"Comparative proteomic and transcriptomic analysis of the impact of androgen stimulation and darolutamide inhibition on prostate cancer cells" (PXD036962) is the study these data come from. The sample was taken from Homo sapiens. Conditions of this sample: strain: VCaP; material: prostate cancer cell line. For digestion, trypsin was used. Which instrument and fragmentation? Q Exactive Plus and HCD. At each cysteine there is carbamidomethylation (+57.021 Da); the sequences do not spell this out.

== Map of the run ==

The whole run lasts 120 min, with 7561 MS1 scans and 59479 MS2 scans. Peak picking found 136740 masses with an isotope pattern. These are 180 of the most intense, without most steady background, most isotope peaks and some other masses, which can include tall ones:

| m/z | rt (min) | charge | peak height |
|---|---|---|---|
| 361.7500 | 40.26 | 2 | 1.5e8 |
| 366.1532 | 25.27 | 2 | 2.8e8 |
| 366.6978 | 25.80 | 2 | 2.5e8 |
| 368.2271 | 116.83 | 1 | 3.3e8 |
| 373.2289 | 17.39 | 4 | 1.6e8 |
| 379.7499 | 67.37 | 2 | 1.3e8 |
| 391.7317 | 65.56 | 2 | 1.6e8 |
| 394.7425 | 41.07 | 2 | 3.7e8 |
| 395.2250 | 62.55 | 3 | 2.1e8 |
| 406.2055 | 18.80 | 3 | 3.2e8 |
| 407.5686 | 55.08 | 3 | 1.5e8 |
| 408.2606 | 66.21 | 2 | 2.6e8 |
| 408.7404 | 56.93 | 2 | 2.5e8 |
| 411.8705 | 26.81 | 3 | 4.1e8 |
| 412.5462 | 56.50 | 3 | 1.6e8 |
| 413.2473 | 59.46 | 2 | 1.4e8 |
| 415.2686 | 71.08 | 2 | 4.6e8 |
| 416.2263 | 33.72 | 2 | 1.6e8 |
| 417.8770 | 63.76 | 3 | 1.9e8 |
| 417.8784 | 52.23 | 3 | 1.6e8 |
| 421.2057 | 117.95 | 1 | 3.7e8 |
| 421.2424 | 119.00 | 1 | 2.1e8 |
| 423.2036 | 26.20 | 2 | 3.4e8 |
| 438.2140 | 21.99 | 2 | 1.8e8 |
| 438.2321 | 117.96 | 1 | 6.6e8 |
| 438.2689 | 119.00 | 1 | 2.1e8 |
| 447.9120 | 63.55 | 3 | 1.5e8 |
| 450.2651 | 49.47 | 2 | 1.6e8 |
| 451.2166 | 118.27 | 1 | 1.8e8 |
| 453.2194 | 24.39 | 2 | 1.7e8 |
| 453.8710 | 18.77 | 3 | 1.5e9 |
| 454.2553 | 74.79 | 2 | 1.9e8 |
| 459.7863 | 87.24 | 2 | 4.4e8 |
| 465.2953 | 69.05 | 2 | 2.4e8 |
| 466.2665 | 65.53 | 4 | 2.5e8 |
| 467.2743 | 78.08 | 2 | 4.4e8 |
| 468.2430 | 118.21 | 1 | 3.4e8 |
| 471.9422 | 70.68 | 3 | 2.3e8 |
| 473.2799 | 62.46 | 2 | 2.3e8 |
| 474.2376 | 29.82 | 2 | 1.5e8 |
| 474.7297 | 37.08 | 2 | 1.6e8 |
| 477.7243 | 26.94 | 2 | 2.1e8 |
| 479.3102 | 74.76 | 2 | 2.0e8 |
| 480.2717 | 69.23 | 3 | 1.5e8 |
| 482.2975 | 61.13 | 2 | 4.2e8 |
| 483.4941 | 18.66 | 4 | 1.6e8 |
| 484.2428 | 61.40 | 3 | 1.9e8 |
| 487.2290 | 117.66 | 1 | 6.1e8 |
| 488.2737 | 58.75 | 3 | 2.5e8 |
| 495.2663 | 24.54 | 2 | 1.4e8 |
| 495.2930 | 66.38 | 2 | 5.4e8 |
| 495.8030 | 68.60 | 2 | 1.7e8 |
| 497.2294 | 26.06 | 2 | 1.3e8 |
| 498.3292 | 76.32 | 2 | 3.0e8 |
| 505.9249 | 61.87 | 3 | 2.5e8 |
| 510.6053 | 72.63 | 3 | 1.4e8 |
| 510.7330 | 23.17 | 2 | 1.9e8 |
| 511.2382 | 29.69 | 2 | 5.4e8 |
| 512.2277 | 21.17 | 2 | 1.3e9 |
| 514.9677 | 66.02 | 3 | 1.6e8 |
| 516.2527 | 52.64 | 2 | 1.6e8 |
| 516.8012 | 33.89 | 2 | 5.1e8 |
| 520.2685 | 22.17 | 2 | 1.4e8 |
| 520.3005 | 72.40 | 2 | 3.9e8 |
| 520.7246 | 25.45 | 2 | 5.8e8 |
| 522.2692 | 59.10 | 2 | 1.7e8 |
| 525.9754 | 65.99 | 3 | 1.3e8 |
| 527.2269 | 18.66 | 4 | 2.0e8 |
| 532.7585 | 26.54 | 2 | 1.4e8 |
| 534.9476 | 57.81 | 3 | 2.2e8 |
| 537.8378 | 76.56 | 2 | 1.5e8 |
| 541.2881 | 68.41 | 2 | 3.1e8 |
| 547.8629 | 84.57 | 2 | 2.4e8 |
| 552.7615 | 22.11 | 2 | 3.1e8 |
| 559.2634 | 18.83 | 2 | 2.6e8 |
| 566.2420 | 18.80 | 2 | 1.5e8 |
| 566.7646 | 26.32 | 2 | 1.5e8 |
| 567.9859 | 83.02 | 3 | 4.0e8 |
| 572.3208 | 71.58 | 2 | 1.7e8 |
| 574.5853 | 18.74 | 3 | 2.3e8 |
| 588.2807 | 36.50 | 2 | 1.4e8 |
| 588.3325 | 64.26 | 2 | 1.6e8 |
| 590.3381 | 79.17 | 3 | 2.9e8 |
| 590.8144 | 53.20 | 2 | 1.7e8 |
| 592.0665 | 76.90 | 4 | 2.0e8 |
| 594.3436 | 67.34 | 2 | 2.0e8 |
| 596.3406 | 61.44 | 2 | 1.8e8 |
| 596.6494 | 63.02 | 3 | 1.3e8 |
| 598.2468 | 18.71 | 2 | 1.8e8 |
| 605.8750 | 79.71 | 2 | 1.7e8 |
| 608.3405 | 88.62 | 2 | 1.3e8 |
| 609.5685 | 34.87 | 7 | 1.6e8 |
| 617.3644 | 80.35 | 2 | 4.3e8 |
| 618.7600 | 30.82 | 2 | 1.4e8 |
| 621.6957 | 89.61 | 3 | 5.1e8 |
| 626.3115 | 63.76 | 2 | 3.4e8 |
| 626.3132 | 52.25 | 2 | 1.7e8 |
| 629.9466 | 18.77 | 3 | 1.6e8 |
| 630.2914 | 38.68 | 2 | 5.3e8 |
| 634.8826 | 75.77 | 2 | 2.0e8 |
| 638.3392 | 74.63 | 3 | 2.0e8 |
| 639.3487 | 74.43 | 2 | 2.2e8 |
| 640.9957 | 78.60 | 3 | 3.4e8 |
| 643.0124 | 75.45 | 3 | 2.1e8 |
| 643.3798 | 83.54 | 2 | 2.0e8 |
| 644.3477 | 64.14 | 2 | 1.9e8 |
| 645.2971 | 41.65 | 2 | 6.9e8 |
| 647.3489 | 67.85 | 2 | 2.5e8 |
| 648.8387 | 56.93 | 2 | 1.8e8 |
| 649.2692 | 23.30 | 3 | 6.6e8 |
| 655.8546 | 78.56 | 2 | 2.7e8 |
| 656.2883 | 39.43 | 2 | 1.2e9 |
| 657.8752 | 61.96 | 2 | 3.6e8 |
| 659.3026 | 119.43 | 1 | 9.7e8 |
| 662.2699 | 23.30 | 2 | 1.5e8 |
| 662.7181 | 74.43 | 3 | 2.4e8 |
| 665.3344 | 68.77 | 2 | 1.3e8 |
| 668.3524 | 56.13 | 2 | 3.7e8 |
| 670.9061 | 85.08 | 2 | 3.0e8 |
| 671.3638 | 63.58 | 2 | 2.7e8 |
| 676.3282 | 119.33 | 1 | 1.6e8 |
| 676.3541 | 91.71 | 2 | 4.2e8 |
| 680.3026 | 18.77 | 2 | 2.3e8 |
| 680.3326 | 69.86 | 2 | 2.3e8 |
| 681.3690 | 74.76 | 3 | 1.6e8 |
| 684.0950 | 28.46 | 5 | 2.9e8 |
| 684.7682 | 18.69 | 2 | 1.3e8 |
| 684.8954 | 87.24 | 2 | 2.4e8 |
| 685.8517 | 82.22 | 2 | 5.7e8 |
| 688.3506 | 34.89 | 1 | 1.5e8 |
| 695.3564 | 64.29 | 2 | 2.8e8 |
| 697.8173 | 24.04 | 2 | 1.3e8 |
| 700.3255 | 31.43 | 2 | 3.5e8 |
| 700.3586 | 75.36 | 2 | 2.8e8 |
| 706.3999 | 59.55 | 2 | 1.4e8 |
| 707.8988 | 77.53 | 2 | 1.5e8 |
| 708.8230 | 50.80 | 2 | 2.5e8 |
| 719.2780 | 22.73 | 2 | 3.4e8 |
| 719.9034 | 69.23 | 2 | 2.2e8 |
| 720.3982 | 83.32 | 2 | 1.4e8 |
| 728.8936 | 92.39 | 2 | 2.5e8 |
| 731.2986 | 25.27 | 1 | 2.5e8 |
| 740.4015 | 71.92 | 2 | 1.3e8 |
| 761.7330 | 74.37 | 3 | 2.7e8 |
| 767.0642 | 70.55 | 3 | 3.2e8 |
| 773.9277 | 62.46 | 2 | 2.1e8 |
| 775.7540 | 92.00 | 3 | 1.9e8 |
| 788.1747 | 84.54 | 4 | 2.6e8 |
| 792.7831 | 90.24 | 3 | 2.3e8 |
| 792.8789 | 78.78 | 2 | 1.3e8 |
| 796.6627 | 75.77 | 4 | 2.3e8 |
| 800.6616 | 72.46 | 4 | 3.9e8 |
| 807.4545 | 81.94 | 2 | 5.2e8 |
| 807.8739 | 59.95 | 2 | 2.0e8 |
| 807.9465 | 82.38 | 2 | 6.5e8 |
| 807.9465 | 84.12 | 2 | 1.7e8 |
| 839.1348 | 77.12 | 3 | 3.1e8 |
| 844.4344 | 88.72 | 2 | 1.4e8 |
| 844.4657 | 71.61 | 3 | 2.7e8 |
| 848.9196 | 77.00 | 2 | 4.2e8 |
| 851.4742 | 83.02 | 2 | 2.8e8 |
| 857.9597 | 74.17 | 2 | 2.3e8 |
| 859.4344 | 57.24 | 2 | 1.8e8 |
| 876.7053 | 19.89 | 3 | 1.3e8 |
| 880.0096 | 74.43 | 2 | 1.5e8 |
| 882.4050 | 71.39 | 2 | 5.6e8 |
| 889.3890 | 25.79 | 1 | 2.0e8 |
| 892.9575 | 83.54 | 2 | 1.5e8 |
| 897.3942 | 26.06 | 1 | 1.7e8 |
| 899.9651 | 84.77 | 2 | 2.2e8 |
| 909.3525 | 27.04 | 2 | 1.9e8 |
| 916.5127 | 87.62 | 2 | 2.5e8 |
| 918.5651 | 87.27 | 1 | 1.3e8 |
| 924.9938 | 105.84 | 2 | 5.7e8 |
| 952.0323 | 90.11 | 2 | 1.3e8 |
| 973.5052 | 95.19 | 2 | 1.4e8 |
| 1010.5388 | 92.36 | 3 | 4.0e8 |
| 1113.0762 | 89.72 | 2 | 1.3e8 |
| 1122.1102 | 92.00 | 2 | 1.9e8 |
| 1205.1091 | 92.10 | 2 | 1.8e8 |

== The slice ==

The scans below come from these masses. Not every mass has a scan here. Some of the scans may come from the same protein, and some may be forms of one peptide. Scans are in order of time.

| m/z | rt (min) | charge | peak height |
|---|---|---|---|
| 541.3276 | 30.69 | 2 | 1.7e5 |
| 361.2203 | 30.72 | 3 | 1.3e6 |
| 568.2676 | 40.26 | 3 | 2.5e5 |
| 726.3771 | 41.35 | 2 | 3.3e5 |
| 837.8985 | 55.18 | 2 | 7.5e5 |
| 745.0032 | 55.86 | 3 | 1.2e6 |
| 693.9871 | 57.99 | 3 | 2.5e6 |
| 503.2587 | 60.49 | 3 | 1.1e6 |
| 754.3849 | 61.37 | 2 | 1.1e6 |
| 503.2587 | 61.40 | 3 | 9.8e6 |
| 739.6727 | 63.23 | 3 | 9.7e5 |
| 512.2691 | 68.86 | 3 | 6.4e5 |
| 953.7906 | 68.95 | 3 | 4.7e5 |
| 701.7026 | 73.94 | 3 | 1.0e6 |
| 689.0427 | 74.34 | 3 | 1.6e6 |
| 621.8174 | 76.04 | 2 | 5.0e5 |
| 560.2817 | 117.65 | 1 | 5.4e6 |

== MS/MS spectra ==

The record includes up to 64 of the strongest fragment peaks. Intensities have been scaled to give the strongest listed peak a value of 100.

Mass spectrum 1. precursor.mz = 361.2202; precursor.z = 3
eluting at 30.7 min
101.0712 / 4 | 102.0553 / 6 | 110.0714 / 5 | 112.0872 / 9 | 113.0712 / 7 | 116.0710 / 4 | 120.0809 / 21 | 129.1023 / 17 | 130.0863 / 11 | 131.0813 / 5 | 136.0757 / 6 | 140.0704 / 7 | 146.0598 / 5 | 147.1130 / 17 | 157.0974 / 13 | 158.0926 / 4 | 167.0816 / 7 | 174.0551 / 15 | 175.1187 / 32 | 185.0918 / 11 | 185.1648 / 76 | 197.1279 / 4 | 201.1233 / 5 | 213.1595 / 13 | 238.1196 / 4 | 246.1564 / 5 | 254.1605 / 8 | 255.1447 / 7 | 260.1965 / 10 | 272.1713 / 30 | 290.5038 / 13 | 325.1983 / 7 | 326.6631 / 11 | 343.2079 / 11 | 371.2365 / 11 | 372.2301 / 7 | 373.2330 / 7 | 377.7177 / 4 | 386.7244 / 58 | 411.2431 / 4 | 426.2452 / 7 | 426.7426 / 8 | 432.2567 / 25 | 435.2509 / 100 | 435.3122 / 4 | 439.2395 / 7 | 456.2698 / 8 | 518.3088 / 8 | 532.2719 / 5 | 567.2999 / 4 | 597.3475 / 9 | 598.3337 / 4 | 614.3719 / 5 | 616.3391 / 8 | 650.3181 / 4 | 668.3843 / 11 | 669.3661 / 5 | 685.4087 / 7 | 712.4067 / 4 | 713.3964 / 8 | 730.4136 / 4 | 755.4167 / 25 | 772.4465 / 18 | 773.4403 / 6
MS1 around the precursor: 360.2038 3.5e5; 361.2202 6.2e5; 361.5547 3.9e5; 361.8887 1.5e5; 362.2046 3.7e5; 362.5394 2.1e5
Possible sequences:
#1 LVPSASVRPR | 99%
Source protein: Alanine--tRNA ligase, mitochondrial (AARS2, Q5JTZ9)
Peak identities:
| m/z | ion |
|---|---|
| 435.25 | y8²⁺ |
| 185.16 | a2 |
| 386.72 | y7²⁺ |
| 175.12 | y1 |
| 272.17 | y2 |
| 755.42 | y7-NH3 |
| 772.45 | y7 |
| 213.16 | b2 |
| 157.10 | PS-CO internal |
| 290.50 | y8³⁺ |
| 185.09 | PS internal |
| 668.38 | y6-NH3 |
| 343.21 | y6²⁺ |
| 597.35 | y5-NH3 |
| 112.09 | imm R-NH3 |
| 426.74 | y8-H2O²⁺ 13C |
| 426.25 | y8-H2O²⁺ |
| 255.14 | y2-NH3 |
| 685.41 | y6 |
| 167.08 | PS-H2O internal |
| 614.37 | y5 |
| 197.13 | VP internal |
| 158.09 | y1-NH3 |
| 377.72 | y7-H2O²⁺ |
| 598.33 | PSASVR internal |
| 411.24 | y3-NH3 |
Apparently also in the isolation window: RPANQFVPR/3 at m/z 362.21, with b2 254.16, b3 325.20, y3 371.24, b4 439.24, y4 518.31, b5 567.30

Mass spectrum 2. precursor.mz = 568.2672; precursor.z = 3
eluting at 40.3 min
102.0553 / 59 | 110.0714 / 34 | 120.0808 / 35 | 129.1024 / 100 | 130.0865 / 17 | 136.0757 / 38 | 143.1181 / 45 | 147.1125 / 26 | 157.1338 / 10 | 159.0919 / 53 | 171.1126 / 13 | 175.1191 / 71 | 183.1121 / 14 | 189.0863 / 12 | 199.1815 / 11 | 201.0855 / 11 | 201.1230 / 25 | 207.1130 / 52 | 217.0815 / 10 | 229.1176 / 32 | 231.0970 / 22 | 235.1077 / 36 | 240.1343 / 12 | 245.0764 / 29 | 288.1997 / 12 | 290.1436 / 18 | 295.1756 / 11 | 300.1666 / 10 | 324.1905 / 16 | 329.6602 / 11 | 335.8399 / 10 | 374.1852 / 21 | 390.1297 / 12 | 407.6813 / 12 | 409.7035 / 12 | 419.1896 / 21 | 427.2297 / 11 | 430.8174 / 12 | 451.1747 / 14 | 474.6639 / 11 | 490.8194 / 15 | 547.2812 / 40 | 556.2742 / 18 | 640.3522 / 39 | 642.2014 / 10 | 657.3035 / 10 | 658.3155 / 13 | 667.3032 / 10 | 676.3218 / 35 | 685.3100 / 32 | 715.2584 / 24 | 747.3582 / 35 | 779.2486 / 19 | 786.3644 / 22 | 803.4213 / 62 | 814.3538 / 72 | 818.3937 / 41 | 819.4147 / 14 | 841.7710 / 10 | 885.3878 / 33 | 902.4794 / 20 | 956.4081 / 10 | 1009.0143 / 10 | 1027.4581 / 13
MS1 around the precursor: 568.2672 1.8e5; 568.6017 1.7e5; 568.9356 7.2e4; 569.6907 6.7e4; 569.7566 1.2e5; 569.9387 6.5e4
Possible sequences:
#1 (+27.99)-RLEEEEAAAEKEDR | 75%
Source protein: 28S rRNA (uridine-N(3))-methyltransferase (SPOUT1, Q5T280), if the peptide is right
Peak identities:
| m/z | ion |
|---|---|
| 814.35 | b6 |
| 175.12 | y1 |
| 102.06 | imm E |
| 818.39 | y7 |
| 547.28 | y4 |
| 676.32 | y5 |
| 747.36 | y6 |
| 885.39 | b7 |
| 685.31 | b5 |
| 786.36 | a6 |
| 374.19 | y6²⁺ |
| 419.19 | y3 |
| 290.14 | y2 |
| 556.27 | b4 |
| 1027.46 | b9 |
| 658.32 | y5-H2O |
| 407.68 | b6²⁺ |
| 409.70 | y7²⁺ |
| 329.66 | y5-H2O²⁺ |
| 427.23 | b3 |
| 667.30 | b5-H2O |

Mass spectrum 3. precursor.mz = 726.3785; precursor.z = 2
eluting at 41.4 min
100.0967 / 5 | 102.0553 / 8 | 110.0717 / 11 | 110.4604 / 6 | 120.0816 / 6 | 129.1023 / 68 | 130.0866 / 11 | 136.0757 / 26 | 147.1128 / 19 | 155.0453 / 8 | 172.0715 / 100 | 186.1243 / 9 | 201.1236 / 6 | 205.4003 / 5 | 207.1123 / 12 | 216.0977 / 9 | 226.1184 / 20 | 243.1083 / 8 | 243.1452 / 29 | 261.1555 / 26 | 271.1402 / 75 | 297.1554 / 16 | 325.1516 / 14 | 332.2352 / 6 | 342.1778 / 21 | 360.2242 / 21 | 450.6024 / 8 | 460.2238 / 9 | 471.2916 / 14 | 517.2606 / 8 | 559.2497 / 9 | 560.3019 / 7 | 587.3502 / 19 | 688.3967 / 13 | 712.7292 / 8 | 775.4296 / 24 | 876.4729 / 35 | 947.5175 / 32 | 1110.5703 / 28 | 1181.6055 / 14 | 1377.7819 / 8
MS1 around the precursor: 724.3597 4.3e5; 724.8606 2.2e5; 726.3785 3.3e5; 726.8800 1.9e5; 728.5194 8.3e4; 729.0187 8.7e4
Possible sequences:
#1 GNVAYATSTGGIVNK | 99%
Source protein: Isoaspartyl peptidase/L-asparaginase (ASRGL1, Q7L266)
Peak identities:
| m/z | ion |
|---|---|
| 172.07 | b2 |
| 271.14 | b3 |
| 129.10 | y1-H2O |
| 876.47 | y9 |
| 947.52 | y10 |
| 243.15 | a3 |
| 1110.57 | y11 |
| 261.16 | y2 |
| 136.08 | imm Y |
| 775.43 | y8 |
| 342.18 | b4 |
| 360.22 | y3 |
| 147.11 | y1 |
| 587.35 | y6 |
| 325.15 | b4-NH3 |
| 1181.61 | y12 |
| 688.40 | y7 |
| 130.09 | y1-NH3 |
| 559.25 | b6-NH3 |
| 216.10 | TGG internal |
| 155.05 | b2-NH3 |

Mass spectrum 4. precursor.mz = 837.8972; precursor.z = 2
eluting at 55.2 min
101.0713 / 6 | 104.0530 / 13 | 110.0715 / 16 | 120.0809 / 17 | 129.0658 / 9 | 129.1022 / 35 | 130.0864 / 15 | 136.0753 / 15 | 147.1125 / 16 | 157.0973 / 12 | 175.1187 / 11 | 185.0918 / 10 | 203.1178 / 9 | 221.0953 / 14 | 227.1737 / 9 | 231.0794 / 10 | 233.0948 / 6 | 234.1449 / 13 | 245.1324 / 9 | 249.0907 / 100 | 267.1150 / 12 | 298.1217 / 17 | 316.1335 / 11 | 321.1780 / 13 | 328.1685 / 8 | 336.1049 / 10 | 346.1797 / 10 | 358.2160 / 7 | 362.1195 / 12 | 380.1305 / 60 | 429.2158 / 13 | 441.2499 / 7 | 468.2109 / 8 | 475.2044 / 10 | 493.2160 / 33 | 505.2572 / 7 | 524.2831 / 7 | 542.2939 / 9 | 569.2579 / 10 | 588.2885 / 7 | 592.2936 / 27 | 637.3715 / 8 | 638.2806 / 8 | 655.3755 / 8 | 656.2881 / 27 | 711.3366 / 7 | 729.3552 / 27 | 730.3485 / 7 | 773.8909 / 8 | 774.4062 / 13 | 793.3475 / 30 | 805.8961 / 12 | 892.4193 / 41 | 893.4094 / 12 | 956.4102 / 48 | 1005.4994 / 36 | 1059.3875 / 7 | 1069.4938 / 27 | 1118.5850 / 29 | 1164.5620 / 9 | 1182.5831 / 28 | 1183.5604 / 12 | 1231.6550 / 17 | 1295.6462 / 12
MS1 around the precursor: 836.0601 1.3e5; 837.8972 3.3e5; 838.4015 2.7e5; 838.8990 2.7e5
Possible sequences:
#1 M(+15.99)TMLLLYHSTM(+15.99)SSK | 95%
Source protein: Nuclear mitotic apparatus protein 1 (NUMA1, Q14980)
Peak identities:
| m/z | ion |
|---|---|
| 249.09 | b2 |
| 380.13 | b3 |
| 956.41 | y8 |
| 892.42 | y8-CH4SO |
| 1005.50 | y9-CH4SO |
| 129.10 | y1-H2O |
| 493.22 | b4 |
| 793.35 | y7 |
| 1118.59 | y10-CH4SO |
| 1182.58 | y10 |
| 592.29 | y6-CH4SO |
| 1069.49 | y9 |
| 729.36 | y7-CH4SO |
| 656.29 | y6 |
| 147.11 | y1 |
| 110.07 | imm H |
| 130.09 | y1-NH3 |
| 136.08 | imm Y |
| 221.10 | a2 |
| 104.05 | imm M |
| 429.22 | b4-CH4SO |
| 234.14 | y2 |
| 321.18 | y3 |
| 1295.65 | y11 |
| 362.12 | b3-H2O |
| 805.90 | prec-CH4SO²⁺ |
| 316.13 | b3-CH4SO |
| 569.26 | y5 |
| 346.18 | TML internal |
| 475.20 | b4-H2O |
| 185.09 | b2-CH4SO |
| 231.08 | b2-H2O |
| 1164.56 | y10-H2O |
| 245.13 | ML internal |
| 227.17 | LL internal |
| 468.21 | y4 |
| 328.17 | TML-H2O internal |
| 638.28 | y6-H2O |
| 505.26 | y5-CH4SO |
| 588.29 | b5-H2O |
| 358.22 | MLL internal |
| 233.09 | TM internal |

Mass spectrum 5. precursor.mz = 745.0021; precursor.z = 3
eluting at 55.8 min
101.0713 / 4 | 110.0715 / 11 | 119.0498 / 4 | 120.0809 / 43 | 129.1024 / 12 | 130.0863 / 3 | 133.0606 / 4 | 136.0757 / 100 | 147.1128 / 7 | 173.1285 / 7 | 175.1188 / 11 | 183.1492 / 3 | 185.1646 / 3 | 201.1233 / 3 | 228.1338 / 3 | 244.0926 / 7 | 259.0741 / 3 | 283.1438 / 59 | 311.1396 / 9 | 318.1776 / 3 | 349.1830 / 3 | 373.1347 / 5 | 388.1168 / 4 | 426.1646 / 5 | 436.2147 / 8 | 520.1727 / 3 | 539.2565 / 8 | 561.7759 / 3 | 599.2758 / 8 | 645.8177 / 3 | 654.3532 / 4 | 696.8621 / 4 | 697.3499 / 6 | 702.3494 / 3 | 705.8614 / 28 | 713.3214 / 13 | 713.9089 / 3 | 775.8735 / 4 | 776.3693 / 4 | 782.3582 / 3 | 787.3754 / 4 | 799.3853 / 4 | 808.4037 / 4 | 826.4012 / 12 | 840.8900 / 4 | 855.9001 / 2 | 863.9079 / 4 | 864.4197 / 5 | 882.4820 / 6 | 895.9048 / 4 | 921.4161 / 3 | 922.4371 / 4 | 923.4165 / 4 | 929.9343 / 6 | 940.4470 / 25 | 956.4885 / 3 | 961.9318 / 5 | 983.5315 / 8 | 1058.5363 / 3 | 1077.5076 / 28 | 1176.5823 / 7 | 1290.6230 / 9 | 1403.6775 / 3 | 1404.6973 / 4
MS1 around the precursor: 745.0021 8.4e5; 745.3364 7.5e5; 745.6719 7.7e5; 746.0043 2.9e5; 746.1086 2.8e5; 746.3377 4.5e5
Possible sequences:
#1 YFDQEM(+15.99)LNVHNLNYSSSR | 99%
Source protein: Dolichyl pyrophosphate Glc1Man9GlcNAc2 alpha-1,3-glucosyltransferase (ALG8, Q9BVK2)
Peak identities:
| m/z | ion |
|---|---|
| 136.08 | imm Y |
| 283.14 | a2 |
| 120.08 | imm F |
| 1077.51 | y9 |
| 940.45 | y8 |
| 713.32 | y6 |
| 826.40 | y7 |
| 110.07 | imm H |
| 175.12 | y1 |
| 311.14 | b2 |
| 1290.62 | y11 |
| 599.28 | y5 |
| 539.26 | y9²⁺ |
| 436.21 | y4 |
| 244.09 | DQ internal |
| 1176.58 | y10 |
| 929.93 | y16-CH4SO²⁺ |
| 961.93 | y16²⁺ |
| 426.16 | b3 |
| 373.13 | DQE internal |
| 808.40 | y7-H2O |
| 776.37 | y13²⁺ 13C |
| 775.87 | y13²⁺ |
| 101.07 | imm Q |
| 895.90 | y15-NH3²⁺ |
| 923.42 | y8-NH3 |
| 922.44 | y8-H2O |
| 349.18 | y3 |
| 520.17 | DQEM(+15.99) internal |
| 702.35 | y12²⁺ |
| 228.13 | LN internal |
| 645.82 | y11²⁺ |

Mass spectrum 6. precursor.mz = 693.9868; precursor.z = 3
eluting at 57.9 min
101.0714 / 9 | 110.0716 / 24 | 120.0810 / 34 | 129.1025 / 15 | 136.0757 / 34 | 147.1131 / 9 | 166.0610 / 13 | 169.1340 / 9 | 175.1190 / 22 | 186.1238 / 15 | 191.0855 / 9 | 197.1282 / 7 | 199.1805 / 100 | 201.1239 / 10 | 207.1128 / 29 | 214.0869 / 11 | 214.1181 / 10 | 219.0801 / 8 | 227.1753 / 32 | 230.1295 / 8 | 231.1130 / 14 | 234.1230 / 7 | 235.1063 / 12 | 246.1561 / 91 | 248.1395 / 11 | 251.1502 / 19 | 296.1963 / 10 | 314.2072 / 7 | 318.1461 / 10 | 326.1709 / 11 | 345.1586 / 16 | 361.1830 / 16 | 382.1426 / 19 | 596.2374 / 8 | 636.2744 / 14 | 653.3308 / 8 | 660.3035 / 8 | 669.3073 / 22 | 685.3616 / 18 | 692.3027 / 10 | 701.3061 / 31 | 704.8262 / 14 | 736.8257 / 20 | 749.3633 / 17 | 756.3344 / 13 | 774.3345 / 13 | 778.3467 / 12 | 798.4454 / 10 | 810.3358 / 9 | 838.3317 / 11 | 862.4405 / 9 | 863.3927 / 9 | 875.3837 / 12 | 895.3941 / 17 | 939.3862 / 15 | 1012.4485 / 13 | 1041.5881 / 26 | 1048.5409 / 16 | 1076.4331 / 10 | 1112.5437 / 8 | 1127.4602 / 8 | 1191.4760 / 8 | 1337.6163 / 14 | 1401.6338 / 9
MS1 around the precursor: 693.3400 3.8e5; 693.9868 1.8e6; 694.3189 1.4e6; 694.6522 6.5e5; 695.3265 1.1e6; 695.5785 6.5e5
Possible sequences:
#1 LLSFM(+15.99)APIDHTTM(+15.99)NDDAR | 99%
Source protein: Protein AATF (AATF, Q9NY61)
Peak identities:
| m/z | ion |
|---|---|
| 199.18 | a2 |
| 246.16 | y2 |
| 120.08 | imm F |
| 227.18 | b2 |
| 701.31 | y12²⁺ |
| 207.11 | SF-CO internal |
| 110.07 | imm H |
| 175.12 | y1 |
| 669.31 | y12-CH4SO²⁺ |
| 736.83 | y13²⁺ |
| 382.14 | SFM(+15.99) internal |
| 361.18 | y3 |
| 939.39 | y8 |
| 704.83 | y13-CH4SO²⁺ |
| 1337.62 | y12-CH4SO |
| 1012.45 | y9-CH4SO |
| 774.33 | y7-CH4SO |
| 875.38 | y8-CH4SO |
| 778.35 | y14-CH4SO²⁺ |
| 235.11 | SF internal |
| 326.17 | PID internal |
| 838.33 | y7 |
| 201.12 | LS internal |
| 692.30 | y12-H2O²⁺ |
| 1076.43 | y9 |
| 296.20 | b3-H2O |
| 810.34 | y14²⁺ |
| 191.09 | M(+15.99)A-CO internal |
| 596.24 | y10²⁺ |
| 1191.48 | y10 |
| 219.08 | M(+15.99)A internal |
| 314.21 | b3 |

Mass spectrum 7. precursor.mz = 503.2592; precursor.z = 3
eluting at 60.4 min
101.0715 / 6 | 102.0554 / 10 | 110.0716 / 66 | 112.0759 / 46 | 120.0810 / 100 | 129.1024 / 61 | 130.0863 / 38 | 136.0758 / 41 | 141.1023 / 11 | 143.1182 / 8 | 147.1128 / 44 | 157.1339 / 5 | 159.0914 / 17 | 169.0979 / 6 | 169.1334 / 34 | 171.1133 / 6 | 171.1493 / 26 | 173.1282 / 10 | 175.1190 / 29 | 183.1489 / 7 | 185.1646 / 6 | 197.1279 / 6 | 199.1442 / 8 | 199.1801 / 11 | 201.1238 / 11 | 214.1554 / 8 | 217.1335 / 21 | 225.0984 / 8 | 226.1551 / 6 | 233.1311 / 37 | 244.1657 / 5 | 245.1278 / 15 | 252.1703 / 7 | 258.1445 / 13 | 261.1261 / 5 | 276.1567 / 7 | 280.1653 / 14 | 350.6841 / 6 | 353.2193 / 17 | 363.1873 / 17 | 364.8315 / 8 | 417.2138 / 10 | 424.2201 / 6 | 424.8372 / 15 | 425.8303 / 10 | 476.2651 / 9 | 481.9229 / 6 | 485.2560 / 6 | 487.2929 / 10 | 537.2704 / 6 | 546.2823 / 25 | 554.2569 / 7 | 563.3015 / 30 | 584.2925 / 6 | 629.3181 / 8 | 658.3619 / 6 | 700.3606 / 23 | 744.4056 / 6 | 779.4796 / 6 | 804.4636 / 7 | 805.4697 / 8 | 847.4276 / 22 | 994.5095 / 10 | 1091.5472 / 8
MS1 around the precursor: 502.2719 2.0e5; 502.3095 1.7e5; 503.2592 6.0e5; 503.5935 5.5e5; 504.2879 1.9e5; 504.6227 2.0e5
Possible sequences:
#1 M(+15.99)IK(+27.99)PFFHSLSEK | 65%
#2 (+27.99)-M(+15.99)IKPFFHSLSEK | 25%
Source protein: Thioredoxin (TXN, P10599)
Peak identities (best match):
| m/z | ion |
|---|---|
| 120.08 | imm F |
| 110.07 | imm H |
| 129.10 | y1-H2O |
| 147.11 | y1 |
| 130.09 | y1-NH3 |
| 233.13 | a2 |
| 563.30 | y5 |
| 546.28 | y9²⁺ |
| 700.36 | y6 |
| 847.43 | y7 |
| 217.13 | PF-CO internal |
| 363.19 | y3 |
| 353.22 | b3-CH4SO |
| 245.13 | PF internal |
| 258.14 | y2-H2O |
| 201.12 | SL internal |
| 173.13 | SL-CO internal |
| 994.51 | y8 |
| 417.21 | b3 |
| 102.06 | imm E |
| 476.27 | y4 |
| 225.10 | HS internal |
| 1091.55 | y9 |
| 276.16 | y2 |
| 744.41 | b6-CH4SO |
| 481.92 | prec-CH4SO³⁺ |
| 197.13 | b2-CH4SO |
| 424.22 | y7²⁺ |
| 537.27 | y9-H2O²⁺ |
| 350.68 | y6²⁺ |
| 261.13 | b2 |

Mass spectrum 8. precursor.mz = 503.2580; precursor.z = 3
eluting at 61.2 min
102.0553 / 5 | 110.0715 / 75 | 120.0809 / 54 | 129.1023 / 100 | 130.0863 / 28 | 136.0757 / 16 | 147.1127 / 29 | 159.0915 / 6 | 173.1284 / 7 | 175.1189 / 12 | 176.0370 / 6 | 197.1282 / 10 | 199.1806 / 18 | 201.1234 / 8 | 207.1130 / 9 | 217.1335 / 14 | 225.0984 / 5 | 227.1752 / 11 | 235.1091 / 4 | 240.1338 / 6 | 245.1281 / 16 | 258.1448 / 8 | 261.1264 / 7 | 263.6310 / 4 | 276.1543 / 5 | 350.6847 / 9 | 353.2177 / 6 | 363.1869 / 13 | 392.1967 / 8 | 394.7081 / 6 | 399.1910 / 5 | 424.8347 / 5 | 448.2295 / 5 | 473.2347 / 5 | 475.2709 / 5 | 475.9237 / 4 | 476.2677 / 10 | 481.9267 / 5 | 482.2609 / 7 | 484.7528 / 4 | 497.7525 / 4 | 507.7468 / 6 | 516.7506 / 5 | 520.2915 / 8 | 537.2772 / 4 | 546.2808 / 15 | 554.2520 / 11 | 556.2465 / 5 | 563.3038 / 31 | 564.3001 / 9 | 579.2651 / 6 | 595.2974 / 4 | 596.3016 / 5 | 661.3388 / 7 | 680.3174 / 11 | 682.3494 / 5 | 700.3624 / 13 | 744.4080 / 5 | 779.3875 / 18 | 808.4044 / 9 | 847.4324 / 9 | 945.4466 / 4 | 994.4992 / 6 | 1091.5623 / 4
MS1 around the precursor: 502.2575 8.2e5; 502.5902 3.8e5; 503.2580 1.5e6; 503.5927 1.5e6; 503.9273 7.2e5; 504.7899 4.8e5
Possible sequences:
#1 (+27.99)-M(+15.99)IKPFFHSLSEK | 90%
Source protein: Thioredoxin (TXN, P10599)
Peak identities:
| m/z | ion |
|---|---|
| 129.10 | y1-H2O |
| 110.07 | imm H |
| 120.08 | imm F |
| 563.30 | y5 |
| 147.11 | y1 |
| 130.09 | y1-NH3 |
| 245.13 | PF internal |
| 546.28 | y9²⁺ |
| 217.13 | PF-CO internal |
| 700.36 | y6 |
| 363.19 | y3 |
| 476.27 | y4 |
| 847.43 | y7 |
| 350.68 | y6²⁺ |
| 808.40 | b6 |
| 392.20 | PFF internal |
| 520.29 | KPFF internal |
| 201.12 | SL internal |
| 258.14 | y2-H2O |
| 661.34 | b5 |
| 261.13 | a2 |
| 482.26 | prec-CH4SO³⁺ 13C |
| 173.13 | SL-CO internal |
| 507.75 | b8-H2O²⁺ |
| 176.04 | b1 |
| 353.22 | b3-CH4SO |
| 994.50 | y8 |
| 682.35 | y6-H2O |
| 473.23 | b7²⁺ |
| 225.10 | HS internal |
| 481.93 | prec-CH4SO³⁺ |
| 102.06 | imm E |
| 516.75 | b8²⁺ |
| 744.41 | b6-CH4SO |
| 276.15 | y2 |
| 537.28 | y9-H2O²⁺ |
| 1091.56 | y9 |
| 497.75 | y8²⁺ |

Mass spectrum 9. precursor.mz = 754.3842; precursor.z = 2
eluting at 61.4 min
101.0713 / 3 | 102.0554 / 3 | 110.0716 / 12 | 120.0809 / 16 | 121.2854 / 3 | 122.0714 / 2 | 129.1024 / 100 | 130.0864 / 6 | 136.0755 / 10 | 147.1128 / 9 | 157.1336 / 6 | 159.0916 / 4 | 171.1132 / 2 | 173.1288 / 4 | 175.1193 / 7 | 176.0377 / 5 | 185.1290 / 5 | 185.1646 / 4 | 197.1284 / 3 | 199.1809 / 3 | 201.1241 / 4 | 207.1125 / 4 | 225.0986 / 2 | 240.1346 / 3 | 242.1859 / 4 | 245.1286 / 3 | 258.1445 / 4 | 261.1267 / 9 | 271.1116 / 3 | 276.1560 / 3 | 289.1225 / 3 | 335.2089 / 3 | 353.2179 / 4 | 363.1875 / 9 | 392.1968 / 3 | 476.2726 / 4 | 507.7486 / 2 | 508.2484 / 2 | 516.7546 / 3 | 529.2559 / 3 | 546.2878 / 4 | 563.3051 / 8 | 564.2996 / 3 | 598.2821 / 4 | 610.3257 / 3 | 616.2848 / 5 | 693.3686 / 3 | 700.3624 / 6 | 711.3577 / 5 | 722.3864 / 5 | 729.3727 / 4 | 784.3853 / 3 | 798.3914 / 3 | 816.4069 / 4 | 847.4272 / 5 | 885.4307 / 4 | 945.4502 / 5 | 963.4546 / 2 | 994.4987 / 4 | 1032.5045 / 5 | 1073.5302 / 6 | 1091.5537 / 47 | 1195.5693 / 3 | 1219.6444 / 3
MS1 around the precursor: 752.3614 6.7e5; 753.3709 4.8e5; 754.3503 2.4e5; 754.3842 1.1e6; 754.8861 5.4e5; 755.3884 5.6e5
The same neutral mass as scan 8, at another charge and at about the same time. Recurring here: scan 8's y3, y4, y5, y6, y7, y8, y9 and y9²⁺.
Possible sequences:
#1 (+27.99)-M(+15.99)IKPFFHSLSEK | 90%
Source protein: Thioredoxin (TXN, P10599)
Peak identities:
| m/z | ion |
|---|---|
| 129.10 | y1-H2O |
| 1091.55 | y9 |
| 120.08 | imm F |
| 110.07 | imm H |
| 261.13 | a2 |
| 147.11 | y1 |
| 363.19 | y3 |
| 563.31 | y5 |
| 1073.53 | y9-H2O |
| 130.09 | y1-NH3 |
| 700.36 | y6 |
| 847.43 | y7 |
| 722.39 | prec-CH4SO²⁺ |
| 1032.50 | b8 |
| 176.04 | b1 |
| 616.28 | PFFHS internal |
| 201.12 | SL internal |
| 258.14 | y2-H2O |
| 546.29 | y9²⁺ |
| 476.27 | y4 |
| 994.50 | y8 |
| 173.13 | SL-CO internal |
| 729.37 | PFFHSL internal |
| 353.22 | b3-CH4SO |
| 242.19 | IK internal |
| 516.75 | b8²⁺ |
| 529.26 | PFFH internal |
| 271.11 | b2-H2O |
| 289.12 | b2 |
| 102.06 | imm E |
| 245.13 | PF internal |
| 1219.64 | y10 |
| 392.20 | PFF internal |
| 276.16 | y2 |
| 610.33 | y10²⁺ |
| 508.25 | b8-H2O²⁺ 13C |
| 507.75 | b8-H2O²⁺ |
| 225.10 | HS internal |

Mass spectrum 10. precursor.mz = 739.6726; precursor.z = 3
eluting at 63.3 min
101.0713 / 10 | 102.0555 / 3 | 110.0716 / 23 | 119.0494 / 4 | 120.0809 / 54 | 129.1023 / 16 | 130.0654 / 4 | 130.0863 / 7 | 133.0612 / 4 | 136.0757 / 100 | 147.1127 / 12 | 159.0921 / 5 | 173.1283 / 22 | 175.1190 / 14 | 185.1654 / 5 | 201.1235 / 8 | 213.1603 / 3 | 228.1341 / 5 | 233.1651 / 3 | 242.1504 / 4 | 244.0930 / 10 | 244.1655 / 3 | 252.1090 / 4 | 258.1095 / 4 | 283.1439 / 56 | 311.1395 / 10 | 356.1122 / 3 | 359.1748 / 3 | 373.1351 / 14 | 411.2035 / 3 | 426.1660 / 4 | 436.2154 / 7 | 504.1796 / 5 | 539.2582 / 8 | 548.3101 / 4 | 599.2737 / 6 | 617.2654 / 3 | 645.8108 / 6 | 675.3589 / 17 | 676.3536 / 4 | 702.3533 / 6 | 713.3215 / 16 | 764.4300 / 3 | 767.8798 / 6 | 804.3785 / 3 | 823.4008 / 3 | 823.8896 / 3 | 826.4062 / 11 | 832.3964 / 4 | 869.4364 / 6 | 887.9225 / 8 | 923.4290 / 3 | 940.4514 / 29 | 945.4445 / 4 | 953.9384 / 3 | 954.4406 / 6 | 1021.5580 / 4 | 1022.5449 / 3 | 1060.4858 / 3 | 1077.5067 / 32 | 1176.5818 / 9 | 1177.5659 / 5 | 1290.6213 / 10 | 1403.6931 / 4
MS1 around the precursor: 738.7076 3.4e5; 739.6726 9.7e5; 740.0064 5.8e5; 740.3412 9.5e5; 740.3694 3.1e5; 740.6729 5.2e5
Compared with scan 5, this peptide measures about 15.99 Da lighter. Recurring here: that scan's y7, y8, y9, y9²⁺, y10, y11, y11²⁺ and y12²⁺. Moved by the same mass, divided by the ion's charge: scan 5's y13²⁺ to 767.88, y16²⁺ to 953.94.
Possible sequences:
#1 YFDQEMLNVHNLNYSSSR | 99%
Source protein: Dolichyl pyrophosphate Glc1Man9GlcNAc2 alpha-1,3-glucosyltransferase (ALG8, Q9BVK2)
Peak identities:
| m/z | ion |
|---|---|
| 136.08 | imm Y |
| 283.14 | a2 |
| 120.08 | imm F |
| 1077.51 | y9 |
| 940.45 | y8 |
| 110.07 | imm H |
| 713.32 | y6 |
| 373.14 | DQE internal |
| 175.12 | y1 |
| 826.41 | y7 |
| 101.07 | imm Q |
| 1290.62 | y11 |
| 311.14 | b2 |
| 244.09 | DQ internal |
| 1176.58 | y10 |
| 539.26 | y9²⁺ |
| 436.22 | y4 |
| 645.81 | y11²⁺ |
| 599.27 | y5 |
| 767.88 | y13²⁺ |
| 954.44 | y16²⁺ 13C |
| 702.35 | y12²⁺ |
| 228.13 | LN internal |
| 504.18 | DQEM internal |
| 832.40 | y14²⁺ |
| 1403.69 | y12 |
| 258.11 | QE internal |
| 426.17 | b3 |
| 252.11 | HN internal |
| 923.43 | y8-NH3 |
| 953.94 | y16²⁺ |
| 359.17 | MLN internal |
| 1060.49 | y9-NH3 |
| 102.06 | imm E |
| 823.89 | y14-NH3²⁺ |

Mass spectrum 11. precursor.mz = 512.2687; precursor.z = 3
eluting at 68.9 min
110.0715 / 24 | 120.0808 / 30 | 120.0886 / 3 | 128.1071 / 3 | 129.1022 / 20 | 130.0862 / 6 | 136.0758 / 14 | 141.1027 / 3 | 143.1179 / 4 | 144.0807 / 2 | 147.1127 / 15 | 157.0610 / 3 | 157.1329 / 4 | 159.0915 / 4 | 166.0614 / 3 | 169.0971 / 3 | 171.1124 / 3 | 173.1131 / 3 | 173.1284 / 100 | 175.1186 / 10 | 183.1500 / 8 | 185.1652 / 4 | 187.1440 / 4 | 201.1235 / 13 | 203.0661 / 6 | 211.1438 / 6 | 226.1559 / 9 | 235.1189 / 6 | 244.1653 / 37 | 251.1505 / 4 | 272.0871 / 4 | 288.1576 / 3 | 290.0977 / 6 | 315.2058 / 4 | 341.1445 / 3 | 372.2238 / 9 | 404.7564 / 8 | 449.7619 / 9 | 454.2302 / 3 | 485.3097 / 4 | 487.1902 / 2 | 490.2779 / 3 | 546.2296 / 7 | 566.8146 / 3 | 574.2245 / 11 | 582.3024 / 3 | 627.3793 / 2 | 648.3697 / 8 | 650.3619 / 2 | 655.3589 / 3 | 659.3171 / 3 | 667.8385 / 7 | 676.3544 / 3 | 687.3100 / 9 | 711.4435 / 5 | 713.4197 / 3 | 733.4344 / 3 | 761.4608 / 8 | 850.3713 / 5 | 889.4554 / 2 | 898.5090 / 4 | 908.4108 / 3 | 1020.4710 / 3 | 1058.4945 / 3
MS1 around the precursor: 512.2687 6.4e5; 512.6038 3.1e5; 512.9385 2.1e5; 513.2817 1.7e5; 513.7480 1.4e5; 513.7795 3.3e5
Possible sequences:
#1 SLSDSFHIYIGAPK | 99%
Source protein: Interferon alpha/beta receptor 1 (IFNAR1, P17181)
Peak identities:
| m/z | ion |
|---|---|
| 173.13 | a2 |
| 244.17 | y2 |
| 120.08 | imm F |
| 110.07 | imm H |
| 129.10 | y1-H2O |
| 147.11 | y1 |
| 136.08 | imm Y |
| 201.12 | b2 |
| 449.76 | y8²⁺ |
| 372.22 | y4 |
| 226.16 | y2-H2O |
| 761.46 | y7 |
| 648.37 | y6 |
| 667.84 | y12²⁺ |
| 290.10 | SDS internal |
| 130.09 | y1-NH3 |
| 203.07 | SD internal |
| 143.12 | IG-CO internal |
| 272.09 | SDS-H2O internal |
| 251.15 | HI internal |
| 485.31 | y5 |
| 898.51 | y8 |
| 315.21 | y3 |
| 141.10 | AP-CO internal |
| 169.10 | AP internal |
| 659.32 | y12-NH3²⁺ |
| 288.16 | b3 |
| 566.81 | y10²⁺ |
| 171.11 | IG internal |
| 487.19 | DSFH internal |

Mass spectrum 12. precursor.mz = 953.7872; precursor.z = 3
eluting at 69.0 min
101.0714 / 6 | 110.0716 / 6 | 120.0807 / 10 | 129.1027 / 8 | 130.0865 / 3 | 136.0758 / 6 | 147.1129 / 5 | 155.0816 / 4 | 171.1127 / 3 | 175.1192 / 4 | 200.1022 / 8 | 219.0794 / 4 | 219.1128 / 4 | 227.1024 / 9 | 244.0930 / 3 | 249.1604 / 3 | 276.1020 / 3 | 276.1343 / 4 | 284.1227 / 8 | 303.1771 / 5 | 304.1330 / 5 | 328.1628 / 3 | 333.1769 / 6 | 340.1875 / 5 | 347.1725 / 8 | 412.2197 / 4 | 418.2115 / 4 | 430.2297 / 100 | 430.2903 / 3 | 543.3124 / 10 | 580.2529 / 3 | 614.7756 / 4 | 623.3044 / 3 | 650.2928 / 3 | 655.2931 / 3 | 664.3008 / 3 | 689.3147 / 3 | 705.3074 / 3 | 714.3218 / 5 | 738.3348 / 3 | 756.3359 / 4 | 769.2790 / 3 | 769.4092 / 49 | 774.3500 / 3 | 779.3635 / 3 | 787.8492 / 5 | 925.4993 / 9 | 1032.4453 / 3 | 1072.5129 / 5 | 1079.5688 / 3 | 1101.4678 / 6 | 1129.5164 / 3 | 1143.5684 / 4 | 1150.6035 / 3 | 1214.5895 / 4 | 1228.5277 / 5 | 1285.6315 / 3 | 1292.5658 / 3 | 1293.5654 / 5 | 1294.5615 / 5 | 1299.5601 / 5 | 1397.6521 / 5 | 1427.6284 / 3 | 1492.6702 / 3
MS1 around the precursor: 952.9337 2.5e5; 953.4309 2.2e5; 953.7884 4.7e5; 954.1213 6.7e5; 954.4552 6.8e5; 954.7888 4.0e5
Possible sequences:
#1 TPHCFLTDQGAAQFAAAM(+15.99)GVPEIPGEK | 99%
Source protein: Isoaspartyl peptidase/L-asparaginase (ASRGL1, Q7L266)
Peak identities:
| m/z | ion |
|---|---|
| 430.23 | y4 |
| 769.41 | y7 |
| 120.08 | imm F |
| 543.31 | y5 |
| 227.10 | PE internal |
| 925.50 | y9 |
| 200.10 | AQ internal |
| 129.10 | y1-H2O |
| 347.17 | AQF internal |
| 284.12 | PGE internal |
| 110.07 | imm H |
| 333.18 | y3 |
| 101.07 | imm Q |
| 147.11 | y1 |
| 304.13 | M(+15.99)GV internal |
| 1072.51 | y10 |
| 340.19 | PEI internal |
| 714.32 | b13²⁺ |
| 787.85 | b14²⁺ |
| 1299.56 | b12 |
| 1228.53 | b11 |
| 155.08 | PG internal |
| 1214.59 | y12 |
| 756.34 | b6 |
| 1143.57 | y11 |
| 276.13 | QF internal |
| 219.08 | AM(+15.99) internal |
| 614.78 | b11²⁺ |
| 412.22 | y4-H2O |
| 219.11 | FA internal |
| 650.29 | b12²⁺ |
| 1079.57 | y11-CH4SO |
| 276.10 | AM(+15.99)G internal |
| 244.09 | DQ internal |
| 130.09 | y1-NH3 |
| 1150.60 | y12-CH4SO |
| 171.11 | a2 |
| 738.33 | b6-H2O |
| 623.30 | PEIPGE internal |
| 328.16 | y6-NH3²⁺ |
| 705.31 | b13-H2O²⁺ |
| 1427.63 | b13 |
| 1285.63 | y13 |

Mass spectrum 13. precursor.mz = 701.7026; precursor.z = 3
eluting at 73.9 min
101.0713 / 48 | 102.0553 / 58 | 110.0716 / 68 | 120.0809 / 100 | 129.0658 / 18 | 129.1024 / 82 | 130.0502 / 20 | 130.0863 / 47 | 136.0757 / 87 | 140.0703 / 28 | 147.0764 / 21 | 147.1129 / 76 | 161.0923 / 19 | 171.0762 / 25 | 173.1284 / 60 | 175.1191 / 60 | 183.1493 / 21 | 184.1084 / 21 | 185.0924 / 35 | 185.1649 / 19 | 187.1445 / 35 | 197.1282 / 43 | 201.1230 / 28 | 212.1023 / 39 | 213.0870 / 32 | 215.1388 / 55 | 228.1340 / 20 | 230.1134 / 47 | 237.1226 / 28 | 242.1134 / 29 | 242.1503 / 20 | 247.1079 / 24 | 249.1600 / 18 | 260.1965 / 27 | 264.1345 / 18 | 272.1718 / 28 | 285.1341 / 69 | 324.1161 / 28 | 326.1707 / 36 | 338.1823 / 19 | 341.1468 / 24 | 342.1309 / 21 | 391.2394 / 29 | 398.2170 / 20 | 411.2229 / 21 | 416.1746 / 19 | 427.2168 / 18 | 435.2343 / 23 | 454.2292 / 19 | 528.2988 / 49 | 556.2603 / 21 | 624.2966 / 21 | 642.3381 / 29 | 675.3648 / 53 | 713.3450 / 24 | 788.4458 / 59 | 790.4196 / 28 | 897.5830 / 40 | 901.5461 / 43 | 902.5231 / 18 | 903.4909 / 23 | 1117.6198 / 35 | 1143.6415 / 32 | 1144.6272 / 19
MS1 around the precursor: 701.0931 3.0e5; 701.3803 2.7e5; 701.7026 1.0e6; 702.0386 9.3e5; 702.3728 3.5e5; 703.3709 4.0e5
Possible sequences:
#1 QTEITSATQNQLLFHMLK | 99%
Source protein: Kinesin-like protein KIF21A (KIF21A, Q7Z4S6)
Peak identities:
| m/z | ion |
|---|---|
| 120.08 | imm F |
| 129.10 | y1-H2O |
| 147.11 | y1 |
| 110.07 | imm H |
| 788.45 | y6 |
| 102.06 | imm E |
| 675.36 | y5 |
| 528.30 | y4 |
| 101.07 | a1 |
| 130.09 | y1-NH3 |
| 230.11 | b2 |
| 901.55 | y7 |
| 212.10 | b2-H2O |
| 1143.64 | y9 |
| 213.09 | b2-NH3 |
| 391.24 | y3 |
| 260.20 | y2 |
| 341.15 | b3-H2O |
| 713.35 | b7-H2O |
| 556.26 | b5-NH3 |
| 342.13 | b3-NH3 |
| 398.22 | LFH internal |
| 338.18 | y5²⁺ |
| 454.23 | b4-H2O |
| 416.17 | FHM internal |

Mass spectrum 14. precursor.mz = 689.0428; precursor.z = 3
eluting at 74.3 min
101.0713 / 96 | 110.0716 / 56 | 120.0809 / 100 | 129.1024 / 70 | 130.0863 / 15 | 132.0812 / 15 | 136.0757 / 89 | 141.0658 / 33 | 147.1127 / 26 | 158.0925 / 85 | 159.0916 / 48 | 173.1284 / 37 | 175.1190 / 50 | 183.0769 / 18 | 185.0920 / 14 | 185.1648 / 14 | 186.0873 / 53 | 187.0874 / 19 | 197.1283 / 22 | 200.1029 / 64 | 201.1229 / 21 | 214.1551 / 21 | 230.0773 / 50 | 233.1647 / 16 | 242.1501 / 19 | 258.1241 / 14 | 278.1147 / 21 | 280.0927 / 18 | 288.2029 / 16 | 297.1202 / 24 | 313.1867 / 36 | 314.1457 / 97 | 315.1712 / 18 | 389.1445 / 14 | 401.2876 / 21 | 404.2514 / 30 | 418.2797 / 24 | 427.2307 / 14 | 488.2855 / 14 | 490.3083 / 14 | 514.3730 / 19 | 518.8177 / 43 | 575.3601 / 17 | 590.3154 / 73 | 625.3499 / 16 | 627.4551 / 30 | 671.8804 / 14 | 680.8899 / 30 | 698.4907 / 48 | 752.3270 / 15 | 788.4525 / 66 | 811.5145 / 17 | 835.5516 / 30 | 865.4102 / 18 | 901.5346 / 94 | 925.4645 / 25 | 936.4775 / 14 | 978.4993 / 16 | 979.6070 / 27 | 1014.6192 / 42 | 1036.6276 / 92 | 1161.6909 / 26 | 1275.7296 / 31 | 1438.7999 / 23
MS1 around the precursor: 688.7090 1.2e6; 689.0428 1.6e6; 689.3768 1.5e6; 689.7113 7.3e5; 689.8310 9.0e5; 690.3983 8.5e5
Possible sequences: not identified

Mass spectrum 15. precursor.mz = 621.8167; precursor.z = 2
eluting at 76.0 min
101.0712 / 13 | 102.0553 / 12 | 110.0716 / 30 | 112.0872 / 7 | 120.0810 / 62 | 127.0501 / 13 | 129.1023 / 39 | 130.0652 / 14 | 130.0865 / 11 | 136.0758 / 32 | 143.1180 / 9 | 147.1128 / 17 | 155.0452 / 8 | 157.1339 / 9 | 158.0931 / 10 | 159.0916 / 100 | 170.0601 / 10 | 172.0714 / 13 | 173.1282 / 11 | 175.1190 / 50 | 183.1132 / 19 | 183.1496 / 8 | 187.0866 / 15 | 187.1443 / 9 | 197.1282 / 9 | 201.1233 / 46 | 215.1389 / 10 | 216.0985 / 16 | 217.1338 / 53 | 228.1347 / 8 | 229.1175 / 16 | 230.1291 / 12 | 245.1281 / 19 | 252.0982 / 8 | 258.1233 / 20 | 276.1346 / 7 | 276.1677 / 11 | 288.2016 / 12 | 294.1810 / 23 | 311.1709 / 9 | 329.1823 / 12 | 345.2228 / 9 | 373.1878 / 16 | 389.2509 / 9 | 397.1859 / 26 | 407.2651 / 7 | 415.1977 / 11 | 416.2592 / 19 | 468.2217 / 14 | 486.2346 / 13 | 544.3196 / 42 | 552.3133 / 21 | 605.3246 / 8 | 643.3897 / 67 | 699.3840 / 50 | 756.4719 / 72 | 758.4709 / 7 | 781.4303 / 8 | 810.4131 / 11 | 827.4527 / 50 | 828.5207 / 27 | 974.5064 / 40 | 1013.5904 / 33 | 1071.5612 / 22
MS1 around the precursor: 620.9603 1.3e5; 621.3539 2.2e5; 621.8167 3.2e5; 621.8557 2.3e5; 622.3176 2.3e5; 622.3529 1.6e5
Possible sequences:
#1 GNPFQFYLTR | 99%
Source protein: Tyrosyl-DNA phosphodiesterase 1 (TDP1, Q9NUW8)
Peak identities:
| m/z | ion |
|---|---|
| 120.08 | imm F |
| 175.12 | y1 |
| 699.38 | y5 |
| 974.51 | y7 |
| 136.08 | imm Y |
| 1071.56 | y8 |
| 552.31 | y4 |
| 373.19 | PFQ internal |
| 172.07 | b2 |
| 101.07 | imm Q |
| 276.17 | y2 |
| 810.41 | y6-NH3 |
| 158.09 | y1-NH3 |
| 389.25 | y3 |
| 252.10 | b3-NH3 |
| 155.05 | b2-NH3 |
| 112.09 | imm R-NH3 |
Apparently also in the isolation window: EVWALVQAGIR/2 at m/z 621.36, with b2 229.12, y2 288.20, y3 345.22, b3 415.20, y4 416.26, b4 486.23, y5 544.32, y6 643.39, y7 756.47, y9 1013.59

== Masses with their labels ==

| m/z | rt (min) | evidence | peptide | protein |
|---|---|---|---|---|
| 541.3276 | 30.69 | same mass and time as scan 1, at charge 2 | LVPSASVRPR | AARS2 |
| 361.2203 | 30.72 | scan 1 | LVPSASVRPR | AARS2 |
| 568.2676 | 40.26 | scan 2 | (+27.99)-RLEEEEAAAEKEDR (uncertain) | SPOUT1, if the peptide is right |
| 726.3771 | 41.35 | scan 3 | GNVAYATSTGGIVNK | ASRGL1 |
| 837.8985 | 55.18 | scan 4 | M(+15.99)TMLLLYHSTM(+15.99)SSK | NUMA1 |
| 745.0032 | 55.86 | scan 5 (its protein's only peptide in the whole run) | YFDQEM(+15.99)LNVHNLNYSSSR | ALG8 (rests on one peptide) |
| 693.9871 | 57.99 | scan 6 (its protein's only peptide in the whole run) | LLSFM(+15.99)APIDHTTM(+15.99)NDDAR | AATF (rests on one peptide) |
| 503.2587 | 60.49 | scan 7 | M(+15.99)IK(+27.99)PFFHSLSEK (site uncertain) | TXN |
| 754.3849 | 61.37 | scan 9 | (+27.99)-M(+15.99)IKPFFHSLSEK | TXN |
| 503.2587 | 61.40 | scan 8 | (+27.99)-M(+15.99)IKPFFHSLSEK | TXN |
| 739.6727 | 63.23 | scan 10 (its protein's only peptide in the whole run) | YFDQEMLNVHNLNYSSSR | ALG8 (rests on one peptide) |
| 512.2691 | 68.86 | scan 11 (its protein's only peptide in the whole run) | SLSDSFHIYIGAPK | IFNAR1 (rests on one peptide) |
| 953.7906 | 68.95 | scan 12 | TPHCFLTDQGAAQFAAAM(+15.99)GVPEIPGEK | ASRGL1 |
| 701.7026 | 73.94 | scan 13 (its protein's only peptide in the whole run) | QTEITSATQNQLLFHMLK | KIF21A (rests on one peptide) |
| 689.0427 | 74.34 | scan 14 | unassigned | - |
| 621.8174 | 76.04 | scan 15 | GNPFQFYLTR | TDP1 |
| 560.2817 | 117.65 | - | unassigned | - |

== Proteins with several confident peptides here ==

- Scans 3 and 12: 2 peptides of Isoaspartyl peptidase/L-asparaginase (ASRGL1, Q7L266). These scans cover residues 112-138 and 178-192 of its 308 residues.